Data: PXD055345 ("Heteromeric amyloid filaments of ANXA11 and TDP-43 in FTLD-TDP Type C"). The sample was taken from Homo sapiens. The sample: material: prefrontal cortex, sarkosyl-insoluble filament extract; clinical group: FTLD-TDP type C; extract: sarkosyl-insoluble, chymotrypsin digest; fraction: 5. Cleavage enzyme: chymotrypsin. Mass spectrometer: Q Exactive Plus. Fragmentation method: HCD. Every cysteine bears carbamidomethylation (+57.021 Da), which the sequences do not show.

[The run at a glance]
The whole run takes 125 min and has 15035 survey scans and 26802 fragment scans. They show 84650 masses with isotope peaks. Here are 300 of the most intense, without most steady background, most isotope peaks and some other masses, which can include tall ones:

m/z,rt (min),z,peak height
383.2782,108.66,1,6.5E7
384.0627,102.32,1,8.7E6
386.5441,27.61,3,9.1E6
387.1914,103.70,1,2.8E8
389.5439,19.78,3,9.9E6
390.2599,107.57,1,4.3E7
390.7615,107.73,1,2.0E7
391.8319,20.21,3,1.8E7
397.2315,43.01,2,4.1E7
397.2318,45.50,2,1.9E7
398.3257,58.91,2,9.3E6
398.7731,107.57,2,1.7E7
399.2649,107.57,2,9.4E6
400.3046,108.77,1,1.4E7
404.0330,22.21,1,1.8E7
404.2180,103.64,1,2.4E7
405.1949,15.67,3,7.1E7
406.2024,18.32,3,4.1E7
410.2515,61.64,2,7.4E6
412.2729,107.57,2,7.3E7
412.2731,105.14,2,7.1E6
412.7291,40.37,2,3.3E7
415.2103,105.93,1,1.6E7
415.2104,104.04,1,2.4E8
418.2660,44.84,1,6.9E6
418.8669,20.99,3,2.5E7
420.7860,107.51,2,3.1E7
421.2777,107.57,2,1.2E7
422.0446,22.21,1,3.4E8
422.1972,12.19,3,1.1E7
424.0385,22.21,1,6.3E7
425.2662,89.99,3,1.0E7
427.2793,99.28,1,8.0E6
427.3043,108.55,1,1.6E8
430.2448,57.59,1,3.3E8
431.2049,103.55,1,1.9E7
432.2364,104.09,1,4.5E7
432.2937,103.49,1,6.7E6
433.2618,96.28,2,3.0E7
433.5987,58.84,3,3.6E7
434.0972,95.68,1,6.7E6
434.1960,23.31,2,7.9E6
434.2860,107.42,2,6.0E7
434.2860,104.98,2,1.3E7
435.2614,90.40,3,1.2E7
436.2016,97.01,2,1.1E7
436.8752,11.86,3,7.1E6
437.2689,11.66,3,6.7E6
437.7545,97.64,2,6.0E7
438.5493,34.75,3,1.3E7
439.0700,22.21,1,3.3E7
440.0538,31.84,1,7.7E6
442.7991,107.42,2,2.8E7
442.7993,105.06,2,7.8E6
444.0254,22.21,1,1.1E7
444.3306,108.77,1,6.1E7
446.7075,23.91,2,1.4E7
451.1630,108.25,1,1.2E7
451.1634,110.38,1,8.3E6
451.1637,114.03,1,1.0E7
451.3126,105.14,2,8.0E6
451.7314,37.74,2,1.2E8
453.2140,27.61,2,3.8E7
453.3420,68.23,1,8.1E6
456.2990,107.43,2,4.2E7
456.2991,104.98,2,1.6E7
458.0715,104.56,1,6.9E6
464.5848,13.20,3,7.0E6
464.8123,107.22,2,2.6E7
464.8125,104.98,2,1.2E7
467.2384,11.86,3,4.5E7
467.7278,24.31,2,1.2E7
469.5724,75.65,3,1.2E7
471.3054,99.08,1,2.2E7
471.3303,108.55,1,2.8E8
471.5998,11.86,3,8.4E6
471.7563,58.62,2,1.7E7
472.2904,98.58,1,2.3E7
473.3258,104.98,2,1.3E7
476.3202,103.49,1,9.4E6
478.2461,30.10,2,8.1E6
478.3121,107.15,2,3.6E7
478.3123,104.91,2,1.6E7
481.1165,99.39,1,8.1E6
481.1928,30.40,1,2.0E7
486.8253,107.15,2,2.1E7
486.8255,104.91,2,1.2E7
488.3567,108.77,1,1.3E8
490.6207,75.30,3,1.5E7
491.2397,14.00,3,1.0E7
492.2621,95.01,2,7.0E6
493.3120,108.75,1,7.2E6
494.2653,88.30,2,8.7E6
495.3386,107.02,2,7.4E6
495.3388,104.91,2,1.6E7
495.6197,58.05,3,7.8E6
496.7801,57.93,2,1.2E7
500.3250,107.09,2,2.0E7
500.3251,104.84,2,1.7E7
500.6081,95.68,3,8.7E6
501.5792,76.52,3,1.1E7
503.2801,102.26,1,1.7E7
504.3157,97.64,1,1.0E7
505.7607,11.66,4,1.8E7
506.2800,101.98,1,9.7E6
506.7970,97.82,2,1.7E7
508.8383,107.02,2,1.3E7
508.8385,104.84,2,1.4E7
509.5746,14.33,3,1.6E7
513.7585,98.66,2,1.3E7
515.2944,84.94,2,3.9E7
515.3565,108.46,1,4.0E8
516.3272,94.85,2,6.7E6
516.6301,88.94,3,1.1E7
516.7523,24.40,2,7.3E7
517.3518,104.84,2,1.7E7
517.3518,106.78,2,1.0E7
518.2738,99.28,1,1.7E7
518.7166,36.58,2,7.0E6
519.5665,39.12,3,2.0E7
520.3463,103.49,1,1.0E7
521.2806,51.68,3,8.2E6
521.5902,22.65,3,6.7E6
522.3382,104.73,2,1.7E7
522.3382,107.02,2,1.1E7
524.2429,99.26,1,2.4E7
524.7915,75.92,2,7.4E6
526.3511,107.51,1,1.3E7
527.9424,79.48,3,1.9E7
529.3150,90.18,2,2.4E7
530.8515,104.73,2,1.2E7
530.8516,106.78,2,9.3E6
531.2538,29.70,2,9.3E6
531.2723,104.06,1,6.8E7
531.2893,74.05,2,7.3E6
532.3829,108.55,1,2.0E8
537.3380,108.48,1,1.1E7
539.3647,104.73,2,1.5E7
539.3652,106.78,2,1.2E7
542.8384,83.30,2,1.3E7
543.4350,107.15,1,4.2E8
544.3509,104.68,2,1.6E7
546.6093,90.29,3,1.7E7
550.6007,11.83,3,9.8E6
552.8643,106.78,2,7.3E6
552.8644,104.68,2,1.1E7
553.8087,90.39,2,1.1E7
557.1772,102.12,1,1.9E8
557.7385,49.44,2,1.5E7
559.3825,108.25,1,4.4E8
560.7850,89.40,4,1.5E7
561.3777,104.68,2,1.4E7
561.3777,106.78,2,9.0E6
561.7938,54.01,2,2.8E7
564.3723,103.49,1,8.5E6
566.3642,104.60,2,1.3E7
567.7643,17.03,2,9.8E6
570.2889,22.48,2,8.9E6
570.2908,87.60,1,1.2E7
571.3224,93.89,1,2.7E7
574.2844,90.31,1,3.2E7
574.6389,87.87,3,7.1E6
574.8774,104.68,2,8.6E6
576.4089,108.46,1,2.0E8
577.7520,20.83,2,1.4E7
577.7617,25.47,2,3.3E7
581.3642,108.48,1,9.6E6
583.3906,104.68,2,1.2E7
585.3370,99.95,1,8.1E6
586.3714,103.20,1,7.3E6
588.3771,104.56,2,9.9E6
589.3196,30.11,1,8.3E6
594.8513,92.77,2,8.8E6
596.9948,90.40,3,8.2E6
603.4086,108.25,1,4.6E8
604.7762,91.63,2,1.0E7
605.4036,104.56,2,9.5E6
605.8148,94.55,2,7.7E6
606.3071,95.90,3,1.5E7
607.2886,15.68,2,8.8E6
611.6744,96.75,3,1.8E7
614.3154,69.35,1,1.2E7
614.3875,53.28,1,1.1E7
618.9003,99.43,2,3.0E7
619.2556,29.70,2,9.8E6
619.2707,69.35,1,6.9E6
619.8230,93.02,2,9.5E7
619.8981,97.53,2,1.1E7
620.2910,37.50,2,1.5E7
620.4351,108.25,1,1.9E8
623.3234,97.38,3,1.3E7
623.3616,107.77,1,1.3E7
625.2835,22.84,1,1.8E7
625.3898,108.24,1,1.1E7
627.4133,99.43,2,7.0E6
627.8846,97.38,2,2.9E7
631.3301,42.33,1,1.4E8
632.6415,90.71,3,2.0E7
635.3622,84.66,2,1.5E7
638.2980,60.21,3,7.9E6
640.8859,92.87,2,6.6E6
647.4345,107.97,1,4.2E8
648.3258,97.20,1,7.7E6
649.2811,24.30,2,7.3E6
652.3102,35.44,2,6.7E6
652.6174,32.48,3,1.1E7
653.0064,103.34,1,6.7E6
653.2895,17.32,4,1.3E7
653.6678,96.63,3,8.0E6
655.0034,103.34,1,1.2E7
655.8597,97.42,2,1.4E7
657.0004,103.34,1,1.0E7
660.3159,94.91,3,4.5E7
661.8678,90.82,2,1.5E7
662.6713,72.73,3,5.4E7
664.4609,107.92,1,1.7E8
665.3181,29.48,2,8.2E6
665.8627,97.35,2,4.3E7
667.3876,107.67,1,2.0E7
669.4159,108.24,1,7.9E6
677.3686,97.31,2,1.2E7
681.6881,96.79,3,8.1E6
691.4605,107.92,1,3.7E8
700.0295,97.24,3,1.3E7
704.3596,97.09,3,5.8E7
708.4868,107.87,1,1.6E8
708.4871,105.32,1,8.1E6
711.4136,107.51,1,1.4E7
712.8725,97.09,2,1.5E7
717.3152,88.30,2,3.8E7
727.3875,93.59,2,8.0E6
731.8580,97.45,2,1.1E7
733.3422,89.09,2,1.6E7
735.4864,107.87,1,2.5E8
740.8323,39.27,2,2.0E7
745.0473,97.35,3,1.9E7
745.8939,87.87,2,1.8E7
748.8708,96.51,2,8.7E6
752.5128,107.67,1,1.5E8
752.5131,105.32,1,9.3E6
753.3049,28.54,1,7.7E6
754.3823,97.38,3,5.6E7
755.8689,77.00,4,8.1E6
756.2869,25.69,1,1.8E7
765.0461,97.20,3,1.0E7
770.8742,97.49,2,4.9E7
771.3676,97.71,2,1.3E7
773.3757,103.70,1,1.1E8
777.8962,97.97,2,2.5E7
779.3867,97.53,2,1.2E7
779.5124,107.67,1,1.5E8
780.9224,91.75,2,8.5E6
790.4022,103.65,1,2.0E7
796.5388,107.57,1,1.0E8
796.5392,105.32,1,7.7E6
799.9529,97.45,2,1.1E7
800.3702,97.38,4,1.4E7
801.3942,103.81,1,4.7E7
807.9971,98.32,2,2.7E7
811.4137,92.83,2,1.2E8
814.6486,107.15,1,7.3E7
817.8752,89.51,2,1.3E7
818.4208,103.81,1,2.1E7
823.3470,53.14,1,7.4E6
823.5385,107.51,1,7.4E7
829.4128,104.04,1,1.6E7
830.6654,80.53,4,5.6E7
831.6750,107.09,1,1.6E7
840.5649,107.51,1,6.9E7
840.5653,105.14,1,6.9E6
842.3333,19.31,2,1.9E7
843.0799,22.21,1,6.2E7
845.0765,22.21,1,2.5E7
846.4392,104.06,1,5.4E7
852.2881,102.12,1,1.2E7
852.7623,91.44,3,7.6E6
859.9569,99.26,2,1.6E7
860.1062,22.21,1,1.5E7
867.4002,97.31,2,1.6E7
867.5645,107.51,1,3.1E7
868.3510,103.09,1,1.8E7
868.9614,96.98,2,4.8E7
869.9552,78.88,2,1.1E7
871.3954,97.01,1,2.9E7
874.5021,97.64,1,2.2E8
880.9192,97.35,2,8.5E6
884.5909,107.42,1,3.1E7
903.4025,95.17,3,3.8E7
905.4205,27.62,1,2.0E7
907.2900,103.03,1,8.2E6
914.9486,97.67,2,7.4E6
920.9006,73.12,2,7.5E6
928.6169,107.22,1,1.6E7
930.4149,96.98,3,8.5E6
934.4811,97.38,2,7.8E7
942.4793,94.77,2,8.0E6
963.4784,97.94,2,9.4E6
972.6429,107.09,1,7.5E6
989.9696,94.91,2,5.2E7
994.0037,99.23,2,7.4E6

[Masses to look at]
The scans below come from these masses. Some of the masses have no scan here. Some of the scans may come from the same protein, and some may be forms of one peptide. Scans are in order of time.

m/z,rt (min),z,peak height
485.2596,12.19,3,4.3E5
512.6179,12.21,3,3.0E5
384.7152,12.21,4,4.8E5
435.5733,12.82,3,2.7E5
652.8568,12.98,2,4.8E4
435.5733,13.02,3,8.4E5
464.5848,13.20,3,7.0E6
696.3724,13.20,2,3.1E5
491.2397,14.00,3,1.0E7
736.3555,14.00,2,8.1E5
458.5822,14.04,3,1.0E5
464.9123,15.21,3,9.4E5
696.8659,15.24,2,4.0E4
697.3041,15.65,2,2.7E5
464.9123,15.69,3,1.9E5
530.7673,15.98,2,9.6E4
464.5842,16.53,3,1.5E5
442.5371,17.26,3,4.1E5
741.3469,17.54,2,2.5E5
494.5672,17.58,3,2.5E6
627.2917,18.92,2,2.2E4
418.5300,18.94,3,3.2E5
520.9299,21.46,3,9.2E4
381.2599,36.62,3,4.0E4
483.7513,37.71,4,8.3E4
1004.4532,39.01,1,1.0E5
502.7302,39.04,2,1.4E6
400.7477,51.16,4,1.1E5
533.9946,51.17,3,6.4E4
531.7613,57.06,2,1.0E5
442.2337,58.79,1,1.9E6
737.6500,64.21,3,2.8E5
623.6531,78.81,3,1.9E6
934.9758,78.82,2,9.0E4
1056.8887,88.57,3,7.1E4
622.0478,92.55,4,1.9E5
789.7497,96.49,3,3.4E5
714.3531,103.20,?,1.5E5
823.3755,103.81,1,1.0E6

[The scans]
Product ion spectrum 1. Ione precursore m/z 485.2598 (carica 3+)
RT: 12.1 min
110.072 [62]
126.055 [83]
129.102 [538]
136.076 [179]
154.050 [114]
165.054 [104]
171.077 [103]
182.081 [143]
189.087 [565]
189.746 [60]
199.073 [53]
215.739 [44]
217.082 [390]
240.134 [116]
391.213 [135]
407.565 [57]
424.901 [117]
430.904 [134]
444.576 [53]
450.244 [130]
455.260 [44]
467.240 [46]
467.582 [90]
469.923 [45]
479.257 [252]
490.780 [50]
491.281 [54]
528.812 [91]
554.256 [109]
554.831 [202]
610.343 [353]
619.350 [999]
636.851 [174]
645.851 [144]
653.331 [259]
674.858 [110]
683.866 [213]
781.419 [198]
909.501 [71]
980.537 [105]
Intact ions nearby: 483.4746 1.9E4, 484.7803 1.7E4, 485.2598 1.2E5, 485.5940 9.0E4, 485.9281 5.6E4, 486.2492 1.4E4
First choice: SEEKAKKVRSEY [0.99]
Assigned peaks: imm Y 136.076, y1 182.081, a2 189.087, b2-H2O 199.073, b2 217.082, y6++ 391.213, y7++ 455.260, precursor-H2O+++ 479.257, y8++ 490.780, y8++ isotope 491.281, b9++ 528.812, y4 554.256, y9++ 554.831, y10-H2O++ 610.343, y10++ 619.350, b11++ 636.851, y5 653.331, y11-H2O++ 674.858, y11++ 683.866, y6 781.419

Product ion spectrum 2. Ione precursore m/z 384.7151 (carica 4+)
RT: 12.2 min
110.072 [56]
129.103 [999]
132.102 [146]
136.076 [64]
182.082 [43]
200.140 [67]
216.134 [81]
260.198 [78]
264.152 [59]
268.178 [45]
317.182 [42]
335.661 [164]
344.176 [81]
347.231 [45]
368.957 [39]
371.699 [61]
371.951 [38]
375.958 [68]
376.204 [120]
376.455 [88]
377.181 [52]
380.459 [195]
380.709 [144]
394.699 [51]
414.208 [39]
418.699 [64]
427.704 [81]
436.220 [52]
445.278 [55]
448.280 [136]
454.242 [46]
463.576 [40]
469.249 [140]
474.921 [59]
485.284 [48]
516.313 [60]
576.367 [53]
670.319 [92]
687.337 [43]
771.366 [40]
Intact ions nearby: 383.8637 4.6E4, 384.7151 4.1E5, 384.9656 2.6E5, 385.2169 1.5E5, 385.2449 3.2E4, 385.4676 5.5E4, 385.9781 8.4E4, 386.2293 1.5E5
First choice: KREGTDTTAKTSKL [0.99]
Assigned peaks: y1 132.102, y2 260.198, b2-NH3 268.178, int. KTS 317.182, b6-NH3++ 335.661, b6++ 344.176, y3 347.231, precursor-NH3++++ 380.459, precursor-NH3++++ isotope 380.709, b7++ 394.699, b8-H2O++ 436.220, int. KTSK 445.278, y4 448.280, b4-NH3 454.242, y5 576.367, b6-NH3 670.319, b6 687.337, b7-NH3 771.366

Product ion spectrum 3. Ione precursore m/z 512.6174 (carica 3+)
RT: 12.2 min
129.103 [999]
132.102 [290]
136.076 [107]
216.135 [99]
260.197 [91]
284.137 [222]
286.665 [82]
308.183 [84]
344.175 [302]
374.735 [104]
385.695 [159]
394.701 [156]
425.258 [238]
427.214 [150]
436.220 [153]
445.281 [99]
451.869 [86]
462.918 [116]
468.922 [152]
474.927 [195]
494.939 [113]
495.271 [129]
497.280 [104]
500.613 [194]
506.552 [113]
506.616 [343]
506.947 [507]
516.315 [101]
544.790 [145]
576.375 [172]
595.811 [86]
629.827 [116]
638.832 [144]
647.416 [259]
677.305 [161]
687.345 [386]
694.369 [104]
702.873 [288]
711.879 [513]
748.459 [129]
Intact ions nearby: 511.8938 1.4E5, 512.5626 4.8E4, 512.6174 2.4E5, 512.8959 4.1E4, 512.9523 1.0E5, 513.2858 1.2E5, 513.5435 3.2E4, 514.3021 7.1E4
Same neutral mass as scan 2, in a different charge state and at about the same time. The peaks in common include scan 2's b6, b6++, b7++, y1, y2 and y5.
First choice: KREGTDTTAKTSKL [0.99]
Assigned peaks: y1 132.102, int. SK 216.135, y2 260.197, b5++ 286.665, b6++ 344.175, y7++ 374.735, b7-H2O++ 385.695, b7++ 394.701, y8++ 425.258, b8-H2O++ 436.220, int. KTSK 445.281, precursor-H2O+++ 506.616, precursor-NH3+++ 506.947, b10++ 544.790, y5 576.375, b12-H2O++ 629.827, b12++ 638.832, y6 647.416, b6 687.345, b13-NH3++ 694.369, b13++ 702.873, y7 748.459

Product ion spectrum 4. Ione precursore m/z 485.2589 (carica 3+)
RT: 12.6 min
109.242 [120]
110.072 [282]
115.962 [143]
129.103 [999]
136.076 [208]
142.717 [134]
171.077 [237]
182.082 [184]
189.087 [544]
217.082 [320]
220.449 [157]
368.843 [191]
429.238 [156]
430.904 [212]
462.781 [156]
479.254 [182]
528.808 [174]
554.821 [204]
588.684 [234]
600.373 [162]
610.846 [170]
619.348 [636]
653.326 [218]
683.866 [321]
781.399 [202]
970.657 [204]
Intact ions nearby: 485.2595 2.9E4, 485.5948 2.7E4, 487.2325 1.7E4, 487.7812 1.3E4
The same precursor as scan 1. The peaks in common include that scan's b2, b9++, y1, y5, y9++, y10++ and y11++.
First choice: SEEKAKKVRSEY [0.99]
Assigned peaks: imm Y 136.076, y1 182.082, a2 189.087, b2 217.082, precursor-H2O+++ 479.254, b9++ 528.808, y9++ 554.821, y10-NH3++ 610.846, y10++ 619.348, y5 653.326, y11++ 683.866

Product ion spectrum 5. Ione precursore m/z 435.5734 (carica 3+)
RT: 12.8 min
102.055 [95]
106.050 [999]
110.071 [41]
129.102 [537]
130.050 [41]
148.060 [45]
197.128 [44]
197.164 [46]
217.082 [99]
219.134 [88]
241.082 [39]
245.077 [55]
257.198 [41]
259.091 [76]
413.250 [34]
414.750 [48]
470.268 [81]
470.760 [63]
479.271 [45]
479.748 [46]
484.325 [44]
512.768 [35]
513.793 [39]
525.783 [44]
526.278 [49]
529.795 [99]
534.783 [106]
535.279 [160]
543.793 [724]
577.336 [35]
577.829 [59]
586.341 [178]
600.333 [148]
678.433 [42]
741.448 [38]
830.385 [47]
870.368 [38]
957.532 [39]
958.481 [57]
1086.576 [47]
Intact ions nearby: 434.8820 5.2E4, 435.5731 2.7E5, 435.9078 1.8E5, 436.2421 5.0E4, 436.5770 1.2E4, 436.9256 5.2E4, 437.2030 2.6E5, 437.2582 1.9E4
First choice: KKLNKTDEEIS [0.99]
Assigned peaks: imm E 102.055, y1 106.050, b2++ 129.102, int. TD 217.082, y2 219.134, int. EE-H2O 241.082, int. DE 245.077, b2 257.198, int. EE 259.091, b7++ 414.750, b8-H2O++ 470.268, b8-NH3++ 470.760, b8++ 479.271, b4 484.325, b9-H2O++ 534.783, b9-NH3++ 535.279, b9++ 543.793, b10++ 600.333, b8 957.532, b9 1086.576

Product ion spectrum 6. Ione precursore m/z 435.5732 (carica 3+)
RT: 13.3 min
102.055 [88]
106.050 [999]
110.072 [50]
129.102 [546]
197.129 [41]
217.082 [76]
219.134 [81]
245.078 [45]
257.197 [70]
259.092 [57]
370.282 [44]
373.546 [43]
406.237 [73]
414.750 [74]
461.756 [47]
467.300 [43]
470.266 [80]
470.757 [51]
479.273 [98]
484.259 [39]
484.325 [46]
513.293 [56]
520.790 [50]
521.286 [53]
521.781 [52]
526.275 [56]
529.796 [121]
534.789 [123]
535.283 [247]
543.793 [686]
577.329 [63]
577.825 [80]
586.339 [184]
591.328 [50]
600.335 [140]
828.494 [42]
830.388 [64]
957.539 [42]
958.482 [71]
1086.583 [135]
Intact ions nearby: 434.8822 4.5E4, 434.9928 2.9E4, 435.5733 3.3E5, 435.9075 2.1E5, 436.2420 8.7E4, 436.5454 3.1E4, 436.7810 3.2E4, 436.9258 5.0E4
Same precursor as scan 5. Recurring here: scan 5's b7++, b8, b8++, b9, b9++, b10++, y1 and y2.
First choice: KKLNKTDEEIS [0.99]
Assigned peaks: imm E 102.055, y1 106.050, b2++ 129.102, int. TD 217.082, y2 219.134, int. DE 245.078, b2 257.197, int. EE 259.092, b3 370.282, b7-NH3++ 406.237, b7++ 414.750, b4-NH3 467.300, b8-H2O++ 470.266, b8-NH3++ 470.757, b8++ 479.273, b4 484.325, b9-H2O++ 534.789, b9-NH3++ 535.283, b9++ 543.793, b10-H2O++ 591.328, b10++ 600.335, b7 828.494, b8 957.539, b9 1086.583

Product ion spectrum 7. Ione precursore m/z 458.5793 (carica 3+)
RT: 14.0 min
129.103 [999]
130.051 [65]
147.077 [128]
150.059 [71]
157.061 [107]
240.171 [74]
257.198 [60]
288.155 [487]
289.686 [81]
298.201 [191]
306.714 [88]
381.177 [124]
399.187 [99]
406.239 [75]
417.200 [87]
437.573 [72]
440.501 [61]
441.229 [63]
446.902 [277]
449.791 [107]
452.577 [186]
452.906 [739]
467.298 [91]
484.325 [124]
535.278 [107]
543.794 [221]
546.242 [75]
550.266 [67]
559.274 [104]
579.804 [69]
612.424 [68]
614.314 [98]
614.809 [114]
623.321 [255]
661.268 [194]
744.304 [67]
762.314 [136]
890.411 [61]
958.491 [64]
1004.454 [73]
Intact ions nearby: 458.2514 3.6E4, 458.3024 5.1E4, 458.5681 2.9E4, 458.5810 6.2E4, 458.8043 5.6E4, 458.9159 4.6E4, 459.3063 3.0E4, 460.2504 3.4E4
First choice: KKLNKTDEEIS[Dehydrated]S [0.45]; or KKLNKTDEEISS[Dehydrated] [0.45]
Assigned peaks, assuming the first: b2++ 129.103, y2-H2O 157.061, b2-NH3 240.171, b2 257.198, y3 288.155, b5-NH3++ 298.201, b5++ 306.714, y4-H2O 399.187, b7-NH3++ 406.239, y4 417.200, precursor-H2O+++ 452.577, precursor-NH3+++ 452.906, b4-NH3 467.298, b4 484.325, b9-NH3++ 535.278, b9++ 543.794, y5 546.242, y10-H2O++ 550.266, y10++ 559.274, b5 612.424, y11-H2O++ 614.314, y11-NH3++ 614.809, y11++ 623.321, y6 661.268, y7-H2O 744.304, y7 762.314, y8 890.411, y9 1004.454

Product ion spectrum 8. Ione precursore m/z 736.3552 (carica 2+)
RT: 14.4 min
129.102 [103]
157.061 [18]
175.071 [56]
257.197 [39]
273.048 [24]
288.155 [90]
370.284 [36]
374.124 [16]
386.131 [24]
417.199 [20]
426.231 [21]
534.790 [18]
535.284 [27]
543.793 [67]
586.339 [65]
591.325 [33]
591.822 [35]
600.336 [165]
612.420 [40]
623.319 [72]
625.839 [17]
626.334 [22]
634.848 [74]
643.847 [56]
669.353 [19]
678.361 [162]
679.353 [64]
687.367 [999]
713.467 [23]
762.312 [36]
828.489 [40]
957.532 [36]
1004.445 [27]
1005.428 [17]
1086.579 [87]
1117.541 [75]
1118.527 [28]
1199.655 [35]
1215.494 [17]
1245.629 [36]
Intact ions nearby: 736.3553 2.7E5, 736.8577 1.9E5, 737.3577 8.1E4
Compared with scan 5, this peptide measures about 167.00 Da heavier. The peaks in common include scan 5's b2, b8, b9, b9++ and b10++. Shifted by that mass: scan 5's y1 to 273.048 (y2 here), y2 to 386.131 (y3 here).
First choice: KKLNKTDEEIS[Phospho]S [0.85]; or KKLNKTDEEISS[Phospho] [0.10]
Assigned peaks, assuming the first: y2-H3PO4 175.071, b2 257.197, y2 273.048, y3-H3PO4 288.155, b3 370.284, y3 386.131, y4-H3PO4 417.199, b9-H2O++ 534.790, b9-NH3++ 535.284, b9++ 543.793, b10-H2O++ 591.325, b10-NH3++ 591.822, b10++ 600.336, b5 612.420, y11-H3PO4++ 623.319, b11-H3PO4++ 634.848, precursor-H3PO4++ 687.367, b6 713.467, y7-H3PO4 762.312, b7 828.489, b8 957.532, y9-H3PO4 1004.445, b9 1086.579, y10-H3PO4 1117.541, b10 1199.655, y11-H3PO4 1245.629

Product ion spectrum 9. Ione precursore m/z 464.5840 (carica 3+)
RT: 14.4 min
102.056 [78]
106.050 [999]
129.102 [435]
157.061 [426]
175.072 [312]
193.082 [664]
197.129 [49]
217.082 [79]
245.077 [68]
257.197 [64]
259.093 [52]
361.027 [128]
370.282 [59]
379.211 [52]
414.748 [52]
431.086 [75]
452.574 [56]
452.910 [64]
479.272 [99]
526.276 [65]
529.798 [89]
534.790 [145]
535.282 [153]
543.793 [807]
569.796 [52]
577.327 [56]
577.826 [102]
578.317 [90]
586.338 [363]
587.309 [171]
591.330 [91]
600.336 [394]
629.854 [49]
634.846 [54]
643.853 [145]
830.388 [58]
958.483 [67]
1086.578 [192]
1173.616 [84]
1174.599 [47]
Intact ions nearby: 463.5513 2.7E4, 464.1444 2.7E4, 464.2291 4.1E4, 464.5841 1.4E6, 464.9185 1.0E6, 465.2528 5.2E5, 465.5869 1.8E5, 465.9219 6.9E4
Relative to scan 8, this peptide measures about 79.97 Da lighter. Shared peaks include scan 8's b2, b3, b9, b9++ and b10++. Shifted by that mass: scan 8's y2 to 193.082.
First choice: KKLNKTDEEISS [0.99]
Assigned peaks: imm E 102.056, y1 106.050, b2++ 129.102, y2-H2O 175.072, y2 193.082, int. TD 217.082, int. DE 245.077, b2 257.197, int. EE 259.093, b3 370.282, b7++ 414.748, b8++ 479.272, b9-H2O++ 534.790, b9-NH3++ 535.282, b9++ 543.793, b10-H2O++ 591.330, b10++ 600.336, b11-H2O++ 634.846, b11++ 643.853, b9 1086.578

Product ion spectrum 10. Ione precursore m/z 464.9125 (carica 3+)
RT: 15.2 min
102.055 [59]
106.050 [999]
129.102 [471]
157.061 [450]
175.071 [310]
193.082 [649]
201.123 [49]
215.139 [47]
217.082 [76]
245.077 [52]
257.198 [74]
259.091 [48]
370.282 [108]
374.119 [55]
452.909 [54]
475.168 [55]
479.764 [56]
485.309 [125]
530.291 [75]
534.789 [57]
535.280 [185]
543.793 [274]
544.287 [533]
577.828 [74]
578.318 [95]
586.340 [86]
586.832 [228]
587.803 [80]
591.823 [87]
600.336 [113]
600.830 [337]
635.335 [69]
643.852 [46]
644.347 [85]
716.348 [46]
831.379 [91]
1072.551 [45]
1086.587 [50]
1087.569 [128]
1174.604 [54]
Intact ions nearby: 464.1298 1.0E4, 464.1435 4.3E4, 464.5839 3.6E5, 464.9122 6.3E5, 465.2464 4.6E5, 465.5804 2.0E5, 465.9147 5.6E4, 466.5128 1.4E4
Against scan 9, the neutral mass is about 0.99 Da heavier. The peaks in common include scan 9's b2, b2++, b3, y1 and y2. Moved by the same mass, divided by the ion's charge: that scan's b8++ to 479.764, b9 to 1087.569, b9++ to 544.287, b10++ to 600.830, b11++ to 644.347.
First choice: KKLN[Deamidated]KTDEEISS [0.98]
Assigned peaks: imm E 102.055, y1 106.050, b2++ 129.102, y2-H2O 175.071, y2 193.082, int. IS 201.123, int. TD 217.082, int. DE 245.077, b2 257.198, int. EE 259.091, b3 370.282, int. DEE 374.119, int. TDEE 475.168, b8++ 479.764, b4 485.309, b9-H2O++ 535.280, b9++ 544.287, b10-H2O++ 591.823, b10++ 600.830, b11-H2O++ 635.335, b11++ 644.347, b9 1087.569

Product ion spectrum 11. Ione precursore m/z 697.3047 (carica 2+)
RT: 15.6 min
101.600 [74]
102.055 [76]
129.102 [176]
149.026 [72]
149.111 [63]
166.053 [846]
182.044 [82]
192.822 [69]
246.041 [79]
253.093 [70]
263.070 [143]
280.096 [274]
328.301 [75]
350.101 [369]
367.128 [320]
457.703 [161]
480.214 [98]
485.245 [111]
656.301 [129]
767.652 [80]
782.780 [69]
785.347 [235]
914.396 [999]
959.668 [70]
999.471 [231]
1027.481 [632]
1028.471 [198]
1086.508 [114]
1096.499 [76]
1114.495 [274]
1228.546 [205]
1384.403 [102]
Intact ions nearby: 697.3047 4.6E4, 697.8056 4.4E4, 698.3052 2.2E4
First choice: ARAGEGNEEISNM[Oxidation] [0.99]
Assigned peaks: imm E 102.055, y1 166.053, y2-NH3 263.070, y2 280.096, y3-NH3 350.101, y3 367.128, b9++ 457.703, y4 480.214, b5 485.245, b7 656.301, b8 785.347, b9 914.396, b10 1027.481, b11-H2O 1096.499, b11 1114.495, b12 1228.546

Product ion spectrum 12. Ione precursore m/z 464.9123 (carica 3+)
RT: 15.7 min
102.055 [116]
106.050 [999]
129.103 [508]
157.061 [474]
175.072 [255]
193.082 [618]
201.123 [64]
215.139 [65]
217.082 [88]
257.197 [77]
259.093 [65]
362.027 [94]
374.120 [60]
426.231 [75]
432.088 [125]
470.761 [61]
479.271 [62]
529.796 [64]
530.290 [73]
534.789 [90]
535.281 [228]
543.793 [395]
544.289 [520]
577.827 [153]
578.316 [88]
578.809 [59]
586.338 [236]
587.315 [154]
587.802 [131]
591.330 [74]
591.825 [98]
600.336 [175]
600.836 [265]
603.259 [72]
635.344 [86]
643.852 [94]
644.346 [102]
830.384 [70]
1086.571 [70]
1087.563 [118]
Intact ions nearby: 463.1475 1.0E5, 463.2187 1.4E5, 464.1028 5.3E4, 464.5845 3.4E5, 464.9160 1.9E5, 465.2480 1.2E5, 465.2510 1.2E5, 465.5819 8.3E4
First choice: KKLN[Deamidated]KTDEEISS [0.50]; or KKLNKTDEEISS selected as M+1 [0.20]
Assigned peaks, assuming the first: imm E 102.055, y1 106.050, b2++ 129.103, y2-H2O 175.072, y2 193.082, int. IS 201.123, int. TD 217.082, b2 257.197, int. EE 259.093, int. DEE 374.120, b8-H2O++ 470.761, b9-H2O++ 535.281, b9++ 544.289, b10-H2O++ 591.825, b10++ 600.836, b11-H2O++ 635.344, b11++ 644.346, b9 1087.563

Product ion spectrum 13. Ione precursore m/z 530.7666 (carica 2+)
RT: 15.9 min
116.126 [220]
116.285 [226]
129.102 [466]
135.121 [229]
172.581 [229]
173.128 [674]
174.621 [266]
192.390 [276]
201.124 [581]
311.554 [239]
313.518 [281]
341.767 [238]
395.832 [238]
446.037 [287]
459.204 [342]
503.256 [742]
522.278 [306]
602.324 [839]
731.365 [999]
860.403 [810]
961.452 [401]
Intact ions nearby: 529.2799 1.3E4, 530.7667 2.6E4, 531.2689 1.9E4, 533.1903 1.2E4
First choice: VTEEVAREQ [0.98]
Assigned peaks: a2 173.128, b2 201.124, b4 459.204, y4 503.256, y5 602.324, y6 731.365, y7 860.403, y8 961.452

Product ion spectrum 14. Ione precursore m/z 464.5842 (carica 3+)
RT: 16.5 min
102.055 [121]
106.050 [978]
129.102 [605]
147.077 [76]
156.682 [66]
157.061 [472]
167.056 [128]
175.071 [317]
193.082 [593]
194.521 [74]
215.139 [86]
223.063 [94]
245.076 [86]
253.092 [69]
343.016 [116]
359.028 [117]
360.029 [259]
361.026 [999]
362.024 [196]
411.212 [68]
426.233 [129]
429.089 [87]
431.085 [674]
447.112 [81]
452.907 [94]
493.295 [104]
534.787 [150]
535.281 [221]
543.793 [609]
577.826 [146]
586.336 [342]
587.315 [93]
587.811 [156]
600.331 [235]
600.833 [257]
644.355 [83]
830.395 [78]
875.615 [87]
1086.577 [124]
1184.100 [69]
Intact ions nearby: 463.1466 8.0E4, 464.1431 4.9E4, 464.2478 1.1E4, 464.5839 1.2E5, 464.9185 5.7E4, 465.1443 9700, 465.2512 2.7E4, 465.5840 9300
Same precursor as scan 9, but 2 min later. Shared peaks include scan 9's b2++, b9, b9++, b10++, y1 and y2.
First choice: KKLNKTDEEISS [0.90]
Assigned peaks: imm E 102.055, y1 106.050, b2++ 129.102, y2-H2O 175.071, y2 193.082, int. DE 245.076, b9-H2O++ 534.787, b9-NH3++ 535.281, b9++ 543.793, b10++ 600.331, b10++ isotope 600.833, b9 1086.577

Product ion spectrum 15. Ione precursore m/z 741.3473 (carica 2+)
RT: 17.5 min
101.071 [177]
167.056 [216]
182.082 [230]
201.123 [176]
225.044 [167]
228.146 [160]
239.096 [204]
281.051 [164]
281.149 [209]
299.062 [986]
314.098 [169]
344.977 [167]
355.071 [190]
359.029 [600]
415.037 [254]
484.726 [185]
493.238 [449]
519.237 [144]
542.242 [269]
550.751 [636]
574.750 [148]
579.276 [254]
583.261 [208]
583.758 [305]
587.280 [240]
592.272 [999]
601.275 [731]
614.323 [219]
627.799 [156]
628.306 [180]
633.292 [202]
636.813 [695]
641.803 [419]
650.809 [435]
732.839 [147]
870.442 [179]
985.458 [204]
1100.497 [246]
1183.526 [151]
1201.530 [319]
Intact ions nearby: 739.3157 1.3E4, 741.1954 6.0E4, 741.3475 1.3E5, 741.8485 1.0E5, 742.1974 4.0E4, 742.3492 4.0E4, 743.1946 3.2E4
First choice: RAKEEQQDDTVY [0.99]
Assigned peaks: imm Q 101.071, y1 182.082, int. TV 201.123, b2 228.146, y2 281.149, b8-NH3++ 484.726, b8++ 493.238, b9-NH3++ 542.242, b9++ 550.751, b10-H2O++ 592.272, b10++ 601.275, b5 614.323, b11-H2O++ 641.803, b11++ 650.809, precursor-NH3++ 732.839, b7 870.442, b8 985.458, b9 1100.497, b10-H2O 1183.526, b10 1201.530

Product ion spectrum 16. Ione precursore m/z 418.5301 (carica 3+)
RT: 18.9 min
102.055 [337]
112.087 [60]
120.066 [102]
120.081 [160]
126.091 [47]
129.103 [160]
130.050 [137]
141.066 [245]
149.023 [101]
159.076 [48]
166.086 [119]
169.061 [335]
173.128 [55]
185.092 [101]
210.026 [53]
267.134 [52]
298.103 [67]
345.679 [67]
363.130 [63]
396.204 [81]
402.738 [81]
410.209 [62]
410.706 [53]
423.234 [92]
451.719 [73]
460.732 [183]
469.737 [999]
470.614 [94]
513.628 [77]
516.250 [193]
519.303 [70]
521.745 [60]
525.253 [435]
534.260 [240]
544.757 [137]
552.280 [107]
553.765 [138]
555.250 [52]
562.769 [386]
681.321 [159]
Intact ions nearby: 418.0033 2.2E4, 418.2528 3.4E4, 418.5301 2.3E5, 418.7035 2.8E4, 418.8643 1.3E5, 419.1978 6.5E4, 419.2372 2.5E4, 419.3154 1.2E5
First choice: EGETREERTF [0.99]
Assigned peaks: a1 102.055, imm R-NH3 112.087, imm F 120.081, a2 159.076, y1 166.086, b2-H2O 169.061, y2 267.134, b3-H2O 298.103, y6-H2O++ 410.209, y6-NH3++ 410.706, y3 423.234, y7-H2O++ 460.732, y7++ 469.737, y8-H2O++ 525.253, y8++ 534.260, b9++ 544.757, y4 552.280, y9-H2O++ 553.765, b5-H2O 555.250, y9++ 562.769, y5 681.321

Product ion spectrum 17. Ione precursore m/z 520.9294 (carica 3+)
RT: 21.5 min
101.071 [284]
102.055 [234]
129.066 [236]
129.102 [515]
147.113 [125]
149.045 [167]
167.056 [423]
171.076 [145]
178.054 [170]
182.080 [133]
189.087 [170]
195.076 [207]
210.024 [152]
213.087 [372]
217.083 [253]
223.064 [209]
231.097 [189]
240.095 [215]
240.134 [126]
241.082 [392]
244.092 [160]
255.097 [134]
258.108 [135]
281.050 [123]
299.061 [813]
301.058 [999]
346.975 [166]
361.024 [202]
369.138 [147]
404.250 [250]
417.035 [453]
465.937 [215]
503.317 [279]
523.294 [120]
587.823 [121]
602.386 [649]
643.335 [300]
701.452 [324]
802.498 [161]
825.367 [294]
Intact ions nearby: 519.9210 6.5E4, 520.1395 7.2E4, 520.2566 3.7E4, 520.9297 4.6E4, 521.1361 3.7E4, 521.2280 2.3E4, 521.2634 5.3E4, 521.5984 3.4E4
First choice: EEQENETVVVKEK [0.99]
Assigned peaks: imm Q 101.071, a1 102.055, y1-H2O 129.102, y1 147.113, a2 231.097, b2-H2O 241.082, b3-H2O 369.138, y3 404.250, y4 503.317, y9++ 523.294, y10++ 587.823, y5 602.386, y11-NH3++ 643.335, y6 701.452, y7 802.498

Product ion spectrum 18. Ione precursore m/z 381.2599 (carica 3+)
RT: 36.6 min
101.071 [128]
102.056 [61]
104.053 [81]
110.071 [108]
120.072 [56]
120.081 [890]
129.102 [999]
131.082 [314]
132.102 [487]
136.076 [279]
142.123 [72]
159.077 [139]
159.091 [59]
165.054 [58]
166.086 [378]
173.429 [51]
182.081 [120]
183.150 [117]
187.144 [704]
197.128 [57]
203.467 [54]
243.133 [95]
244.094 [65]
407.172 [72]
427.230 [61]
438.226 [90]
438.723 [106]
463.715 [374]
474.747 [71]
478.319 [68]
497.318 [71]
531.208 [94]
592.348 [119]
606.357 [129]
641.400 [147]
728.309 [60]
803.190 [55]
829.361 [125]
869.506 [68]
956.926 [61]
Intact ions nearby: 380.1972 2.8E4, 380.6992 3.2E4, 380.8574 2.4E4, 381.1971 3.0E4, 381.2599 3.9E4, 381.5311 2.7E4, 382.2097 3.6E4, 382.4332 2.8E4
First choice: no confident match

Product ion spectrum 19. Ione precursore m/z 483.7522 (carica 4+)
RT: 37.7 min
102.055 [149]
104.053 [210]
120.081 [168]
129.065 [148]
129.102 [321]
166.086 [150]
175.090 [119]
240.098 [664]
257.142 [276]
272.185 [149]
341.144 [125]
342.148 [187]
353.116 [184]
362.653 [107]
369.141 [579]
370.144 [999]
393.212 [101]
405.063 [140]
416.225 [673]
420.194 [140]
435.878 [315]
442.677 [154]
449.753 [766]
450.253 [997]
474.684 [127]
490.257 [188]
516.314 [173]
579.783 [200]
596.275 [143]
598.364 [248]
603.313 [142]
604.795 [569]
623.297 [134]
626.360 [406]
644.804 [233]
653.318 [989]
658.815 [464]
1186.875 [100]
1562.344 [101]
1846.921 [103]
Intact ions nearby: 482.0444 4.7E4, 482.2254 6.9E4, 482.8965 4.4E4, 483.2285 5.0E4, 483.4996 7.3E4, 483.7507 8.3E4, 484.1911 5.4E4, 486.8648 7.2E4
First choice: TRSAPLPNDSQARSGARF selected as M+1 [0.90]
Assigned peaks: imm F 120.081, int. GA 129.065, y1 166.086, b5++ 257.142, b4 416.225, y12+++ 435.878, y9++ 490.257, y11-NH3++ 596.275, a6 598.364, y11++ 604.795, b6 626.360, y12-NH3++ 644.804, y12++ 653.318

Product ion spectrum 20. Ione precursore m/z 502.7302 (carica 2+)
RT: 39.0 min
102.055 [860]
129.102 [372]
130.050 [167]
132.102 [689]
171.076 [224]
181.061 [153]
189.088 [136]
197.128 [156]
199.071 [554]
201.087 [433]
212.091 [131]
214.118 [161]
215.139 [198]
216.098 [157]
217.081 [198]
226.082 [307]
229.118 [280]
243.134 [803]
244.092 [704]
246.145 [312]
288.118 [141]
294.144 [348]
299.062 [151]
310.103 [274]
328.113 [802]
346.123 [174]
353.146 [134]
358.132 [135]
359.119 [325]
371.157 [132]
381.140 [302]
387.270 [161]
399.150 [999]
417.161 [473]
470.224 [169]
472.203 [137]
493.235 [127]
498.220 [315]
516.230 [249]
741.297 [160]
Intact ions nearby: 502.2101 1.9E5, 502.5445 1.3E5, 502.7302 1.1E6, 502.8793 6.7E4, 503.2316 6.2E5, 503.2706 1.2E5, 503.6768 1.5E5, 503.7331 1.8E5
First choice: ESEAVNENL [0.99]
Assigned peaks: a1 102.055, y1 132.102, a2 189.088, b2-H2O 199.071, int. EA 201.087, int. VN 214.118, int. NE-CO 216.098, b2 217.081, int. NE-H2O 226.082, y2-NH3 229.118, int. NE 244.092, y2 246.145, int. SEA 288.118, b3-H2O 328.113, b3 346.123, b4-H2O 399.150, b4 417.161, y4-NH3 472.203, b5-H2O 498.220, b5 516.230, b7-H2O 741.297

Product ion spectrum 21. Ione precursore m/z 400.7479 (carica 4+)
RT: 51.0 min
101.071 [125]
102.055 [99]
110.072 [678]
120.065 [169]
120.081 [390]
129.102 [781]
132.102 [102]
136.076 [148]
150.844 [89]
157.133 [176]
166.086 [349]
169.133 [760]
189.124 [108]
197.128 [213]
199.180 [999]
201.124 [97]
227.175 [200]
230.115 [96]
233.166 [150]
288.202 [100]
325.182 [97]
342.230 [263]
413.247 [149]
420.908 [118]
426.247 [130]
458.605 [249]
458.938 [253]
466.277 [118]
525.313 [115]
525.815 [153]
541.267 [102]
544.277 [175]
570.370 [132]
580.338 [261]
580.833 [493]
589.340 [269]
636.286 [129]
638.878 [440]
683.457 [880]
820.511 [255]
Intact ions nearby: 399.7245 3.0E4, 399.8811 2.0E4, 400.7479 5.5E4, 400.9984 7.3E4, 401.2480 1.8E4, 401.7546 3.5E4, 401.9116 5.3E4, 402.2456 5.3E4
First choice: LIPVQTQHPIRKGL [0.99]
Assigned peaks: imm Q 101.071, imm H 110.072, y1 132.102, int. PV-CO 169.133, y2 189.124, int. PV 197.128, a2 199.180, b2 227.175, int. QT 230.115, y6++ 342.230, y11+++ 426.247, y12+++ 458.605, y12+++ isotope 458.938, y8-NH3++ 466.277, y9++ 525.313, y10-H2O++ 580.338, y10-NH3++ 580.833, y10++ 589.340, y11++ 638.878, y6 683.457, y7 820.511

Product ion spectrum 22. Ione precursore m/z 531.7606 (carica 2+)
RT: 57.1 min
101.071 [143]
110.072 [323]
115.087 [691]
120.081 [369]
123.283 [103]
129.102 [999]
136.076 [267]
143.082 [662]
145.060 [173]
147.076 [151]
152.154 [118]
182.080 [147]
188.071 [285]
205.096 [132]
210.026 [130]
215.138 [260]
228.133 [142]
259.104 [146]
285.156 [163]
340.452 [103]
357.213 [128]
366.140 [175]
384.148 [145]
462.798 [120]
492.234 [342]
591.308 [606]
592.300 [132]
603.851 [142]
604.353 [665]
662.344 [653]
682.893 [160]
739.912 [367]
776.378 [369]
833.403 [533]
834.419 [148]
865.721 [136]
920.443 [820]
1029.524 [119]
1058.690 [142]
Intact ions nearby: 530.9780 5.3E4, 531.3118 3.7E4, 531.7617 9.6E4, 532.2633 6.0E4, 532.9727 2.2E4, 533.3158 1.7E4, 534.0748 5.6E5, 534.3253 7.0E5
First choice: AASGNAVRMW [0.99]
Assigned peaks: a2 115.087, b2 143.082, int. SG 145.060, y1 205.096, int. SGN 259.104, int. NAV 285.156, b5-NH3 384.148, y3 492.234, y4 591.308, y5 662.344, y6 776.378, y7 833.403, y8 920.443

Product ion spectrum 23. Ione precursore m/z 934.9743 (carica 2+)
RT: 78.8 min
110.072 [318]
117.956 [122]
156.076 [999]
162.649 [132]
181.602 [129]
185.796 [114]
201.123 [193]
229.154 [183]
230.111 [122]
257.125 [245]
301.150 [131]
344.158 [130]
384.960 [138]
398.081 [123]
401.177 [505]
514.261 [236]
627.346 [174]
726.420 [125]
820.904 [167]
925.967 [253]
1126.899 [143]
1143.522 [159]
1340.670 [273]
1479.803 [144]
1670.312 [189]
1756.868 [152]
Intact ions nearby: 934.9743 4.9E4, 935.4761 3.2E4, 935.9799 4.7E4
First choice: EVTQANGKWEVLIGSTH [0.99]
Assigned peaks: imm H 110.072, y1 156.076, a2 201.123, int. TQ 230.111, y2 257.125, int. TQA 301.150, y3 344.158, y4 401.177, y5 514.261, y6 627.346, y7 726.420, precursor-H2O++ 925.967, b10 1143.522

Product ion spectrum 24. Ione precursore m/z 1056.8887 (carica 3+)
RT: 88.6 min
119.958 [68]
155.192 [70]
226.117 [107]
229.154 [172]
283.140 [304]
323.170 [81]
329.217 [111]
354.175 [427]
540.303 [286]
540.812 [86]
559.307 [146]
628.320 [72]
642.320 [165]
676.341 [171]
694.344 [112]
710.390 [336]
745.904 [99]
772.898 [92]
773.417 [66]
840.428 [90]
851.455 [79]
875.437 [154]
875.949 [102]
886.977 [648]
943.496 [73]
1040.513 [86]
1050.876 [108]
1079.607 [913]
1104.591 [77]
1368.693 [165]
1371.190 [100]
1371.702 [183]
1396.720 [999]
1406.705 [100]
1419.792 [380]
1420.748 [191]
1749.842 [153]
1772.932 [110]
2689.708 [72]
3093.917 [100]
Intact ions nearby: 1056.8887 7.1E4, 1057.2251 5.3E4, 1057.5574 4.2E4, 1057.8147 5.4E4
First choice: VSGIAGEEQQRGAIPGQAPGSVPGPGLVKDSPL [0.90]
Assigned peaks: b3-H2O 226.117, y2 229.154, int. PGQ 283.140, int. PGQA 354.175, y11++ 540.303, y5 559.307, b13++ 642.320, y15++ 710.390, y16++ 745.904, b18++ 875.437, y19++ 886.977, b20-H2O++ 943.496, precursor-H2O+++ 1050.876, y11 1079.607, y28++ 1371.190, y28++ isotope 1371.702, b14 1396.720, y15 1419.792, y19 1772.932

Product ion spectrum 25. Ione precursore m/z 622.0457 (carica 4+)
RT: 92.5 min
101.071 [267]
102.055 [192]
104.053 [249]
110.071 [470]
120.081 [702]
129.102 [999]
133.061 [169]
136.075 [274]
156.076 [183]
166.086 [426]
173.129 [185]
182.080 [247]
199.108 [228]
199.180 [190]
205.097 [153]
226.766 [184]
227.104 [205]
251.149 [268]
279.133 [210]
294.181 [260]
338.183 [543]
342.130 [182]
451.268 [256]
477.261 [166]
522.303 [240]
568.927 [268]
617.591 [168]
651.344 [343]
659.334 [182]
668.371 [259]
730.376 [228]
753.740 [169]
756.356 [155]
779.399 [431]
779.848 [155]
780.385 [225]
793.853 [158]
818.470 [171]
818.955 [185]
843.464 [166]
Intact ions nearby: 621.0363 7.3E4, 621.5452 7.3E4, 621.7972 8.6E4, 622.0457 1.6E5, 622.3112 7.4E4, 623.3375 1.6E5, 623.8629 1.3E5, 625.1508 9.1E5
First choice: SIHLAEQPEDCTMQLADHIKF selected as M+2 [0.80]; or SIHLAEQPEDCTMQ[Deamidated]LADHIKF selected as M+1 [0.05]; or SIHLAEQ[Deamidated]PEDCTMQLADHIKF selected as M+1 [0.05]
Assigned peaks, assuming the first: imm Q 101.071, imm E 102.055, imm M 104.053, imm H 110.071, imm F 120.081, y1 166.086, a2 173.129, int. PE-CO 199.108, int. PE 227.104, int. IH 251.149, y2 294.181, b3 338.183, int. PED 342.130, b4 451.268, y8-H2O++ 477.261, b5 522.303, y14+++ 568.927, b6 651.344, y6 730.376, b7 779.399, y7 843.464

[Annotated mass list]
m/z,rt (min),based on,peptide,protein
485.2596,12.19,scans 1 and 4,SEEKAKKVRSEY,KIF21A
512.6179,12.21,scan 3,KREGTDTTAKTSKL,DCTN1
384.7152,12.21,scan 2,KREGTDTTAKTSKL,DCTN1
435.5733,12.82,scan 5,KKLNKTDEEIS,STXBP1
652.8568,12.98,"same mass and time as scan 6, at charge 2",KKLNKTDEEIS,STXBP1
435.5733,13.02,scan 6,KKLNKTDEEIS,STXBP1
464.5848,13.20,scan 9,KKLNKTDEEISS,STXBP1
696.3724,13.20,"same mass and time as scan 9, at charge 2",KKLNKTDEEISS,STXBP1
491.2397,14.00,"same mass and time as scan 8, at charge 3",KKLNKTDEEIS[Phospho]S (site uncertain),STXBP1
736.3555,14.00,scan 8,KKLNKTDEEIS[Phospho]S (site uncertain),STXBP1
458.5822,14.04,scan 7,KKLNKTDEEIS[Dehydrated]S (site uncertain),STXBP1
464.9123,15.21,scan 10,KKLN[Deamidated]KTDEEISS,STXBP1
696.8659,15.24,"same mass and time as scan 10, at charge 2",KKLN[Deamidated]KTDEEISS,STXBP1
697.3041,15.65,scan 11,ARAGEGNEEISNM[Oxidation],KIF21A
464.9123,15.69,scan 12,KKLN[Deamidated]KTDEEISS (only a guess),"STXBP1, if the peptide is right"
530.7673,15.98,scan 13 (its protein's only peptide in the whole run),VTEEVAREQ,SCCPDH (rests on one peptide)
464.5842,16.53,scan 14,KKLNKTDEEISS,STXBP1
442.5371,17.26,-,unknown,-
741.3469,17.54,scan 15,RAKEEQQDDTVY,DCTN1
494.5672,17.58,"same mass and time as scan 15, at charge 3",RAKEEQQDDTVY,DCTN1
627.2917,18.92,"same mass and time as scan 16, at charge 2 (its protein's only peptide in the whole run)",EGETREERTF,PLS3 (or a close relative) (rests on one peptide)
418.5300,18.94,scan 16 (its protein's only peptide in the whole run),EGETREERTF,PLS3 (or a close relative) (rests on one peptide)
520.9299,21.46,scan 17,EEQENETVVVKEK,TLN1
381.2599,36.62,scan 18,unknown,-
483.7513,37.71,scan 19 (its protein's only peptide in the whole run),TRSAPLPNDSQARSGARF selected as M+1,PIP4K2A (rests on one peptide)
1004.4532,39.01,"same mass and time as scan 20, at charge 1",ESEAVNENL,KIF21A
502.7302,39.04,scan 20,ESEAVNENL,KIF21A
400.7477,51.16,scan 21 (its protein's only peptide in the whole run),LIPVQTQHPIRKGL,GPI (rests on one peptide)
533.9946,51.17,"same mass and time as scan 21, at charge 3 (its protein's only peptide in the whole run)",LIPVQTQHPIRKGL,GPI (rests on one peptide)
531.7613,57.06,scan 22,AASGNAVRMW,KIF21A
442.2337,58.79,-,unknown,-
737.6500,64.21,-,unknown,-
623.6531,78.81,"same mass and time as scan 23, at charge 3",EVTQANGKWEVLIGSTH,STXBP1
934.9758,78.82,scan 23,EVTQANGKWEVLIGSTH,STXBP1
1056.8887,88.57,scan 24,VSGIAGEEQQRGAIPGQAPGSVPGPGLVKDSPL,DCTN1
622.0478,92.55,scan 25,SIHLAEQPEDCTMQLADHIKF selected as M+2 (uncertain),DCTN1
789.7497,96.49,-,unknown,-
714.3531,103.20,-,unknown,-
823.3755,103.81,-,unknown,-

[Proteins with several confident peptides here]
- Scans 1, 4, 11, 20 and 22: 4 peptides of Kinesin-like protein KIF21A (KIF21A, Q7Z4S6). These scans cover residues 466-478, 495-503, 710-721 and 1468-1477 of its 1674 residues.
- Scans 2, 3, 15, 24 and 25: 4 peptides of Dynactin subunit 1 (DCTN1, Q14203). These scans cover residues 118-131, 732-752, 1060-1092 and 1233-1244 of its 1278 residues.
- Scans 5, 6, 7, 8, 9, 10, 14 and 23: 3 peptides of Syntaxin-binding protein 1 (STXBP1, P61764). These scans cover residues 555-571 and 583-594 of its 594 residues. Scan 12 may belong here too.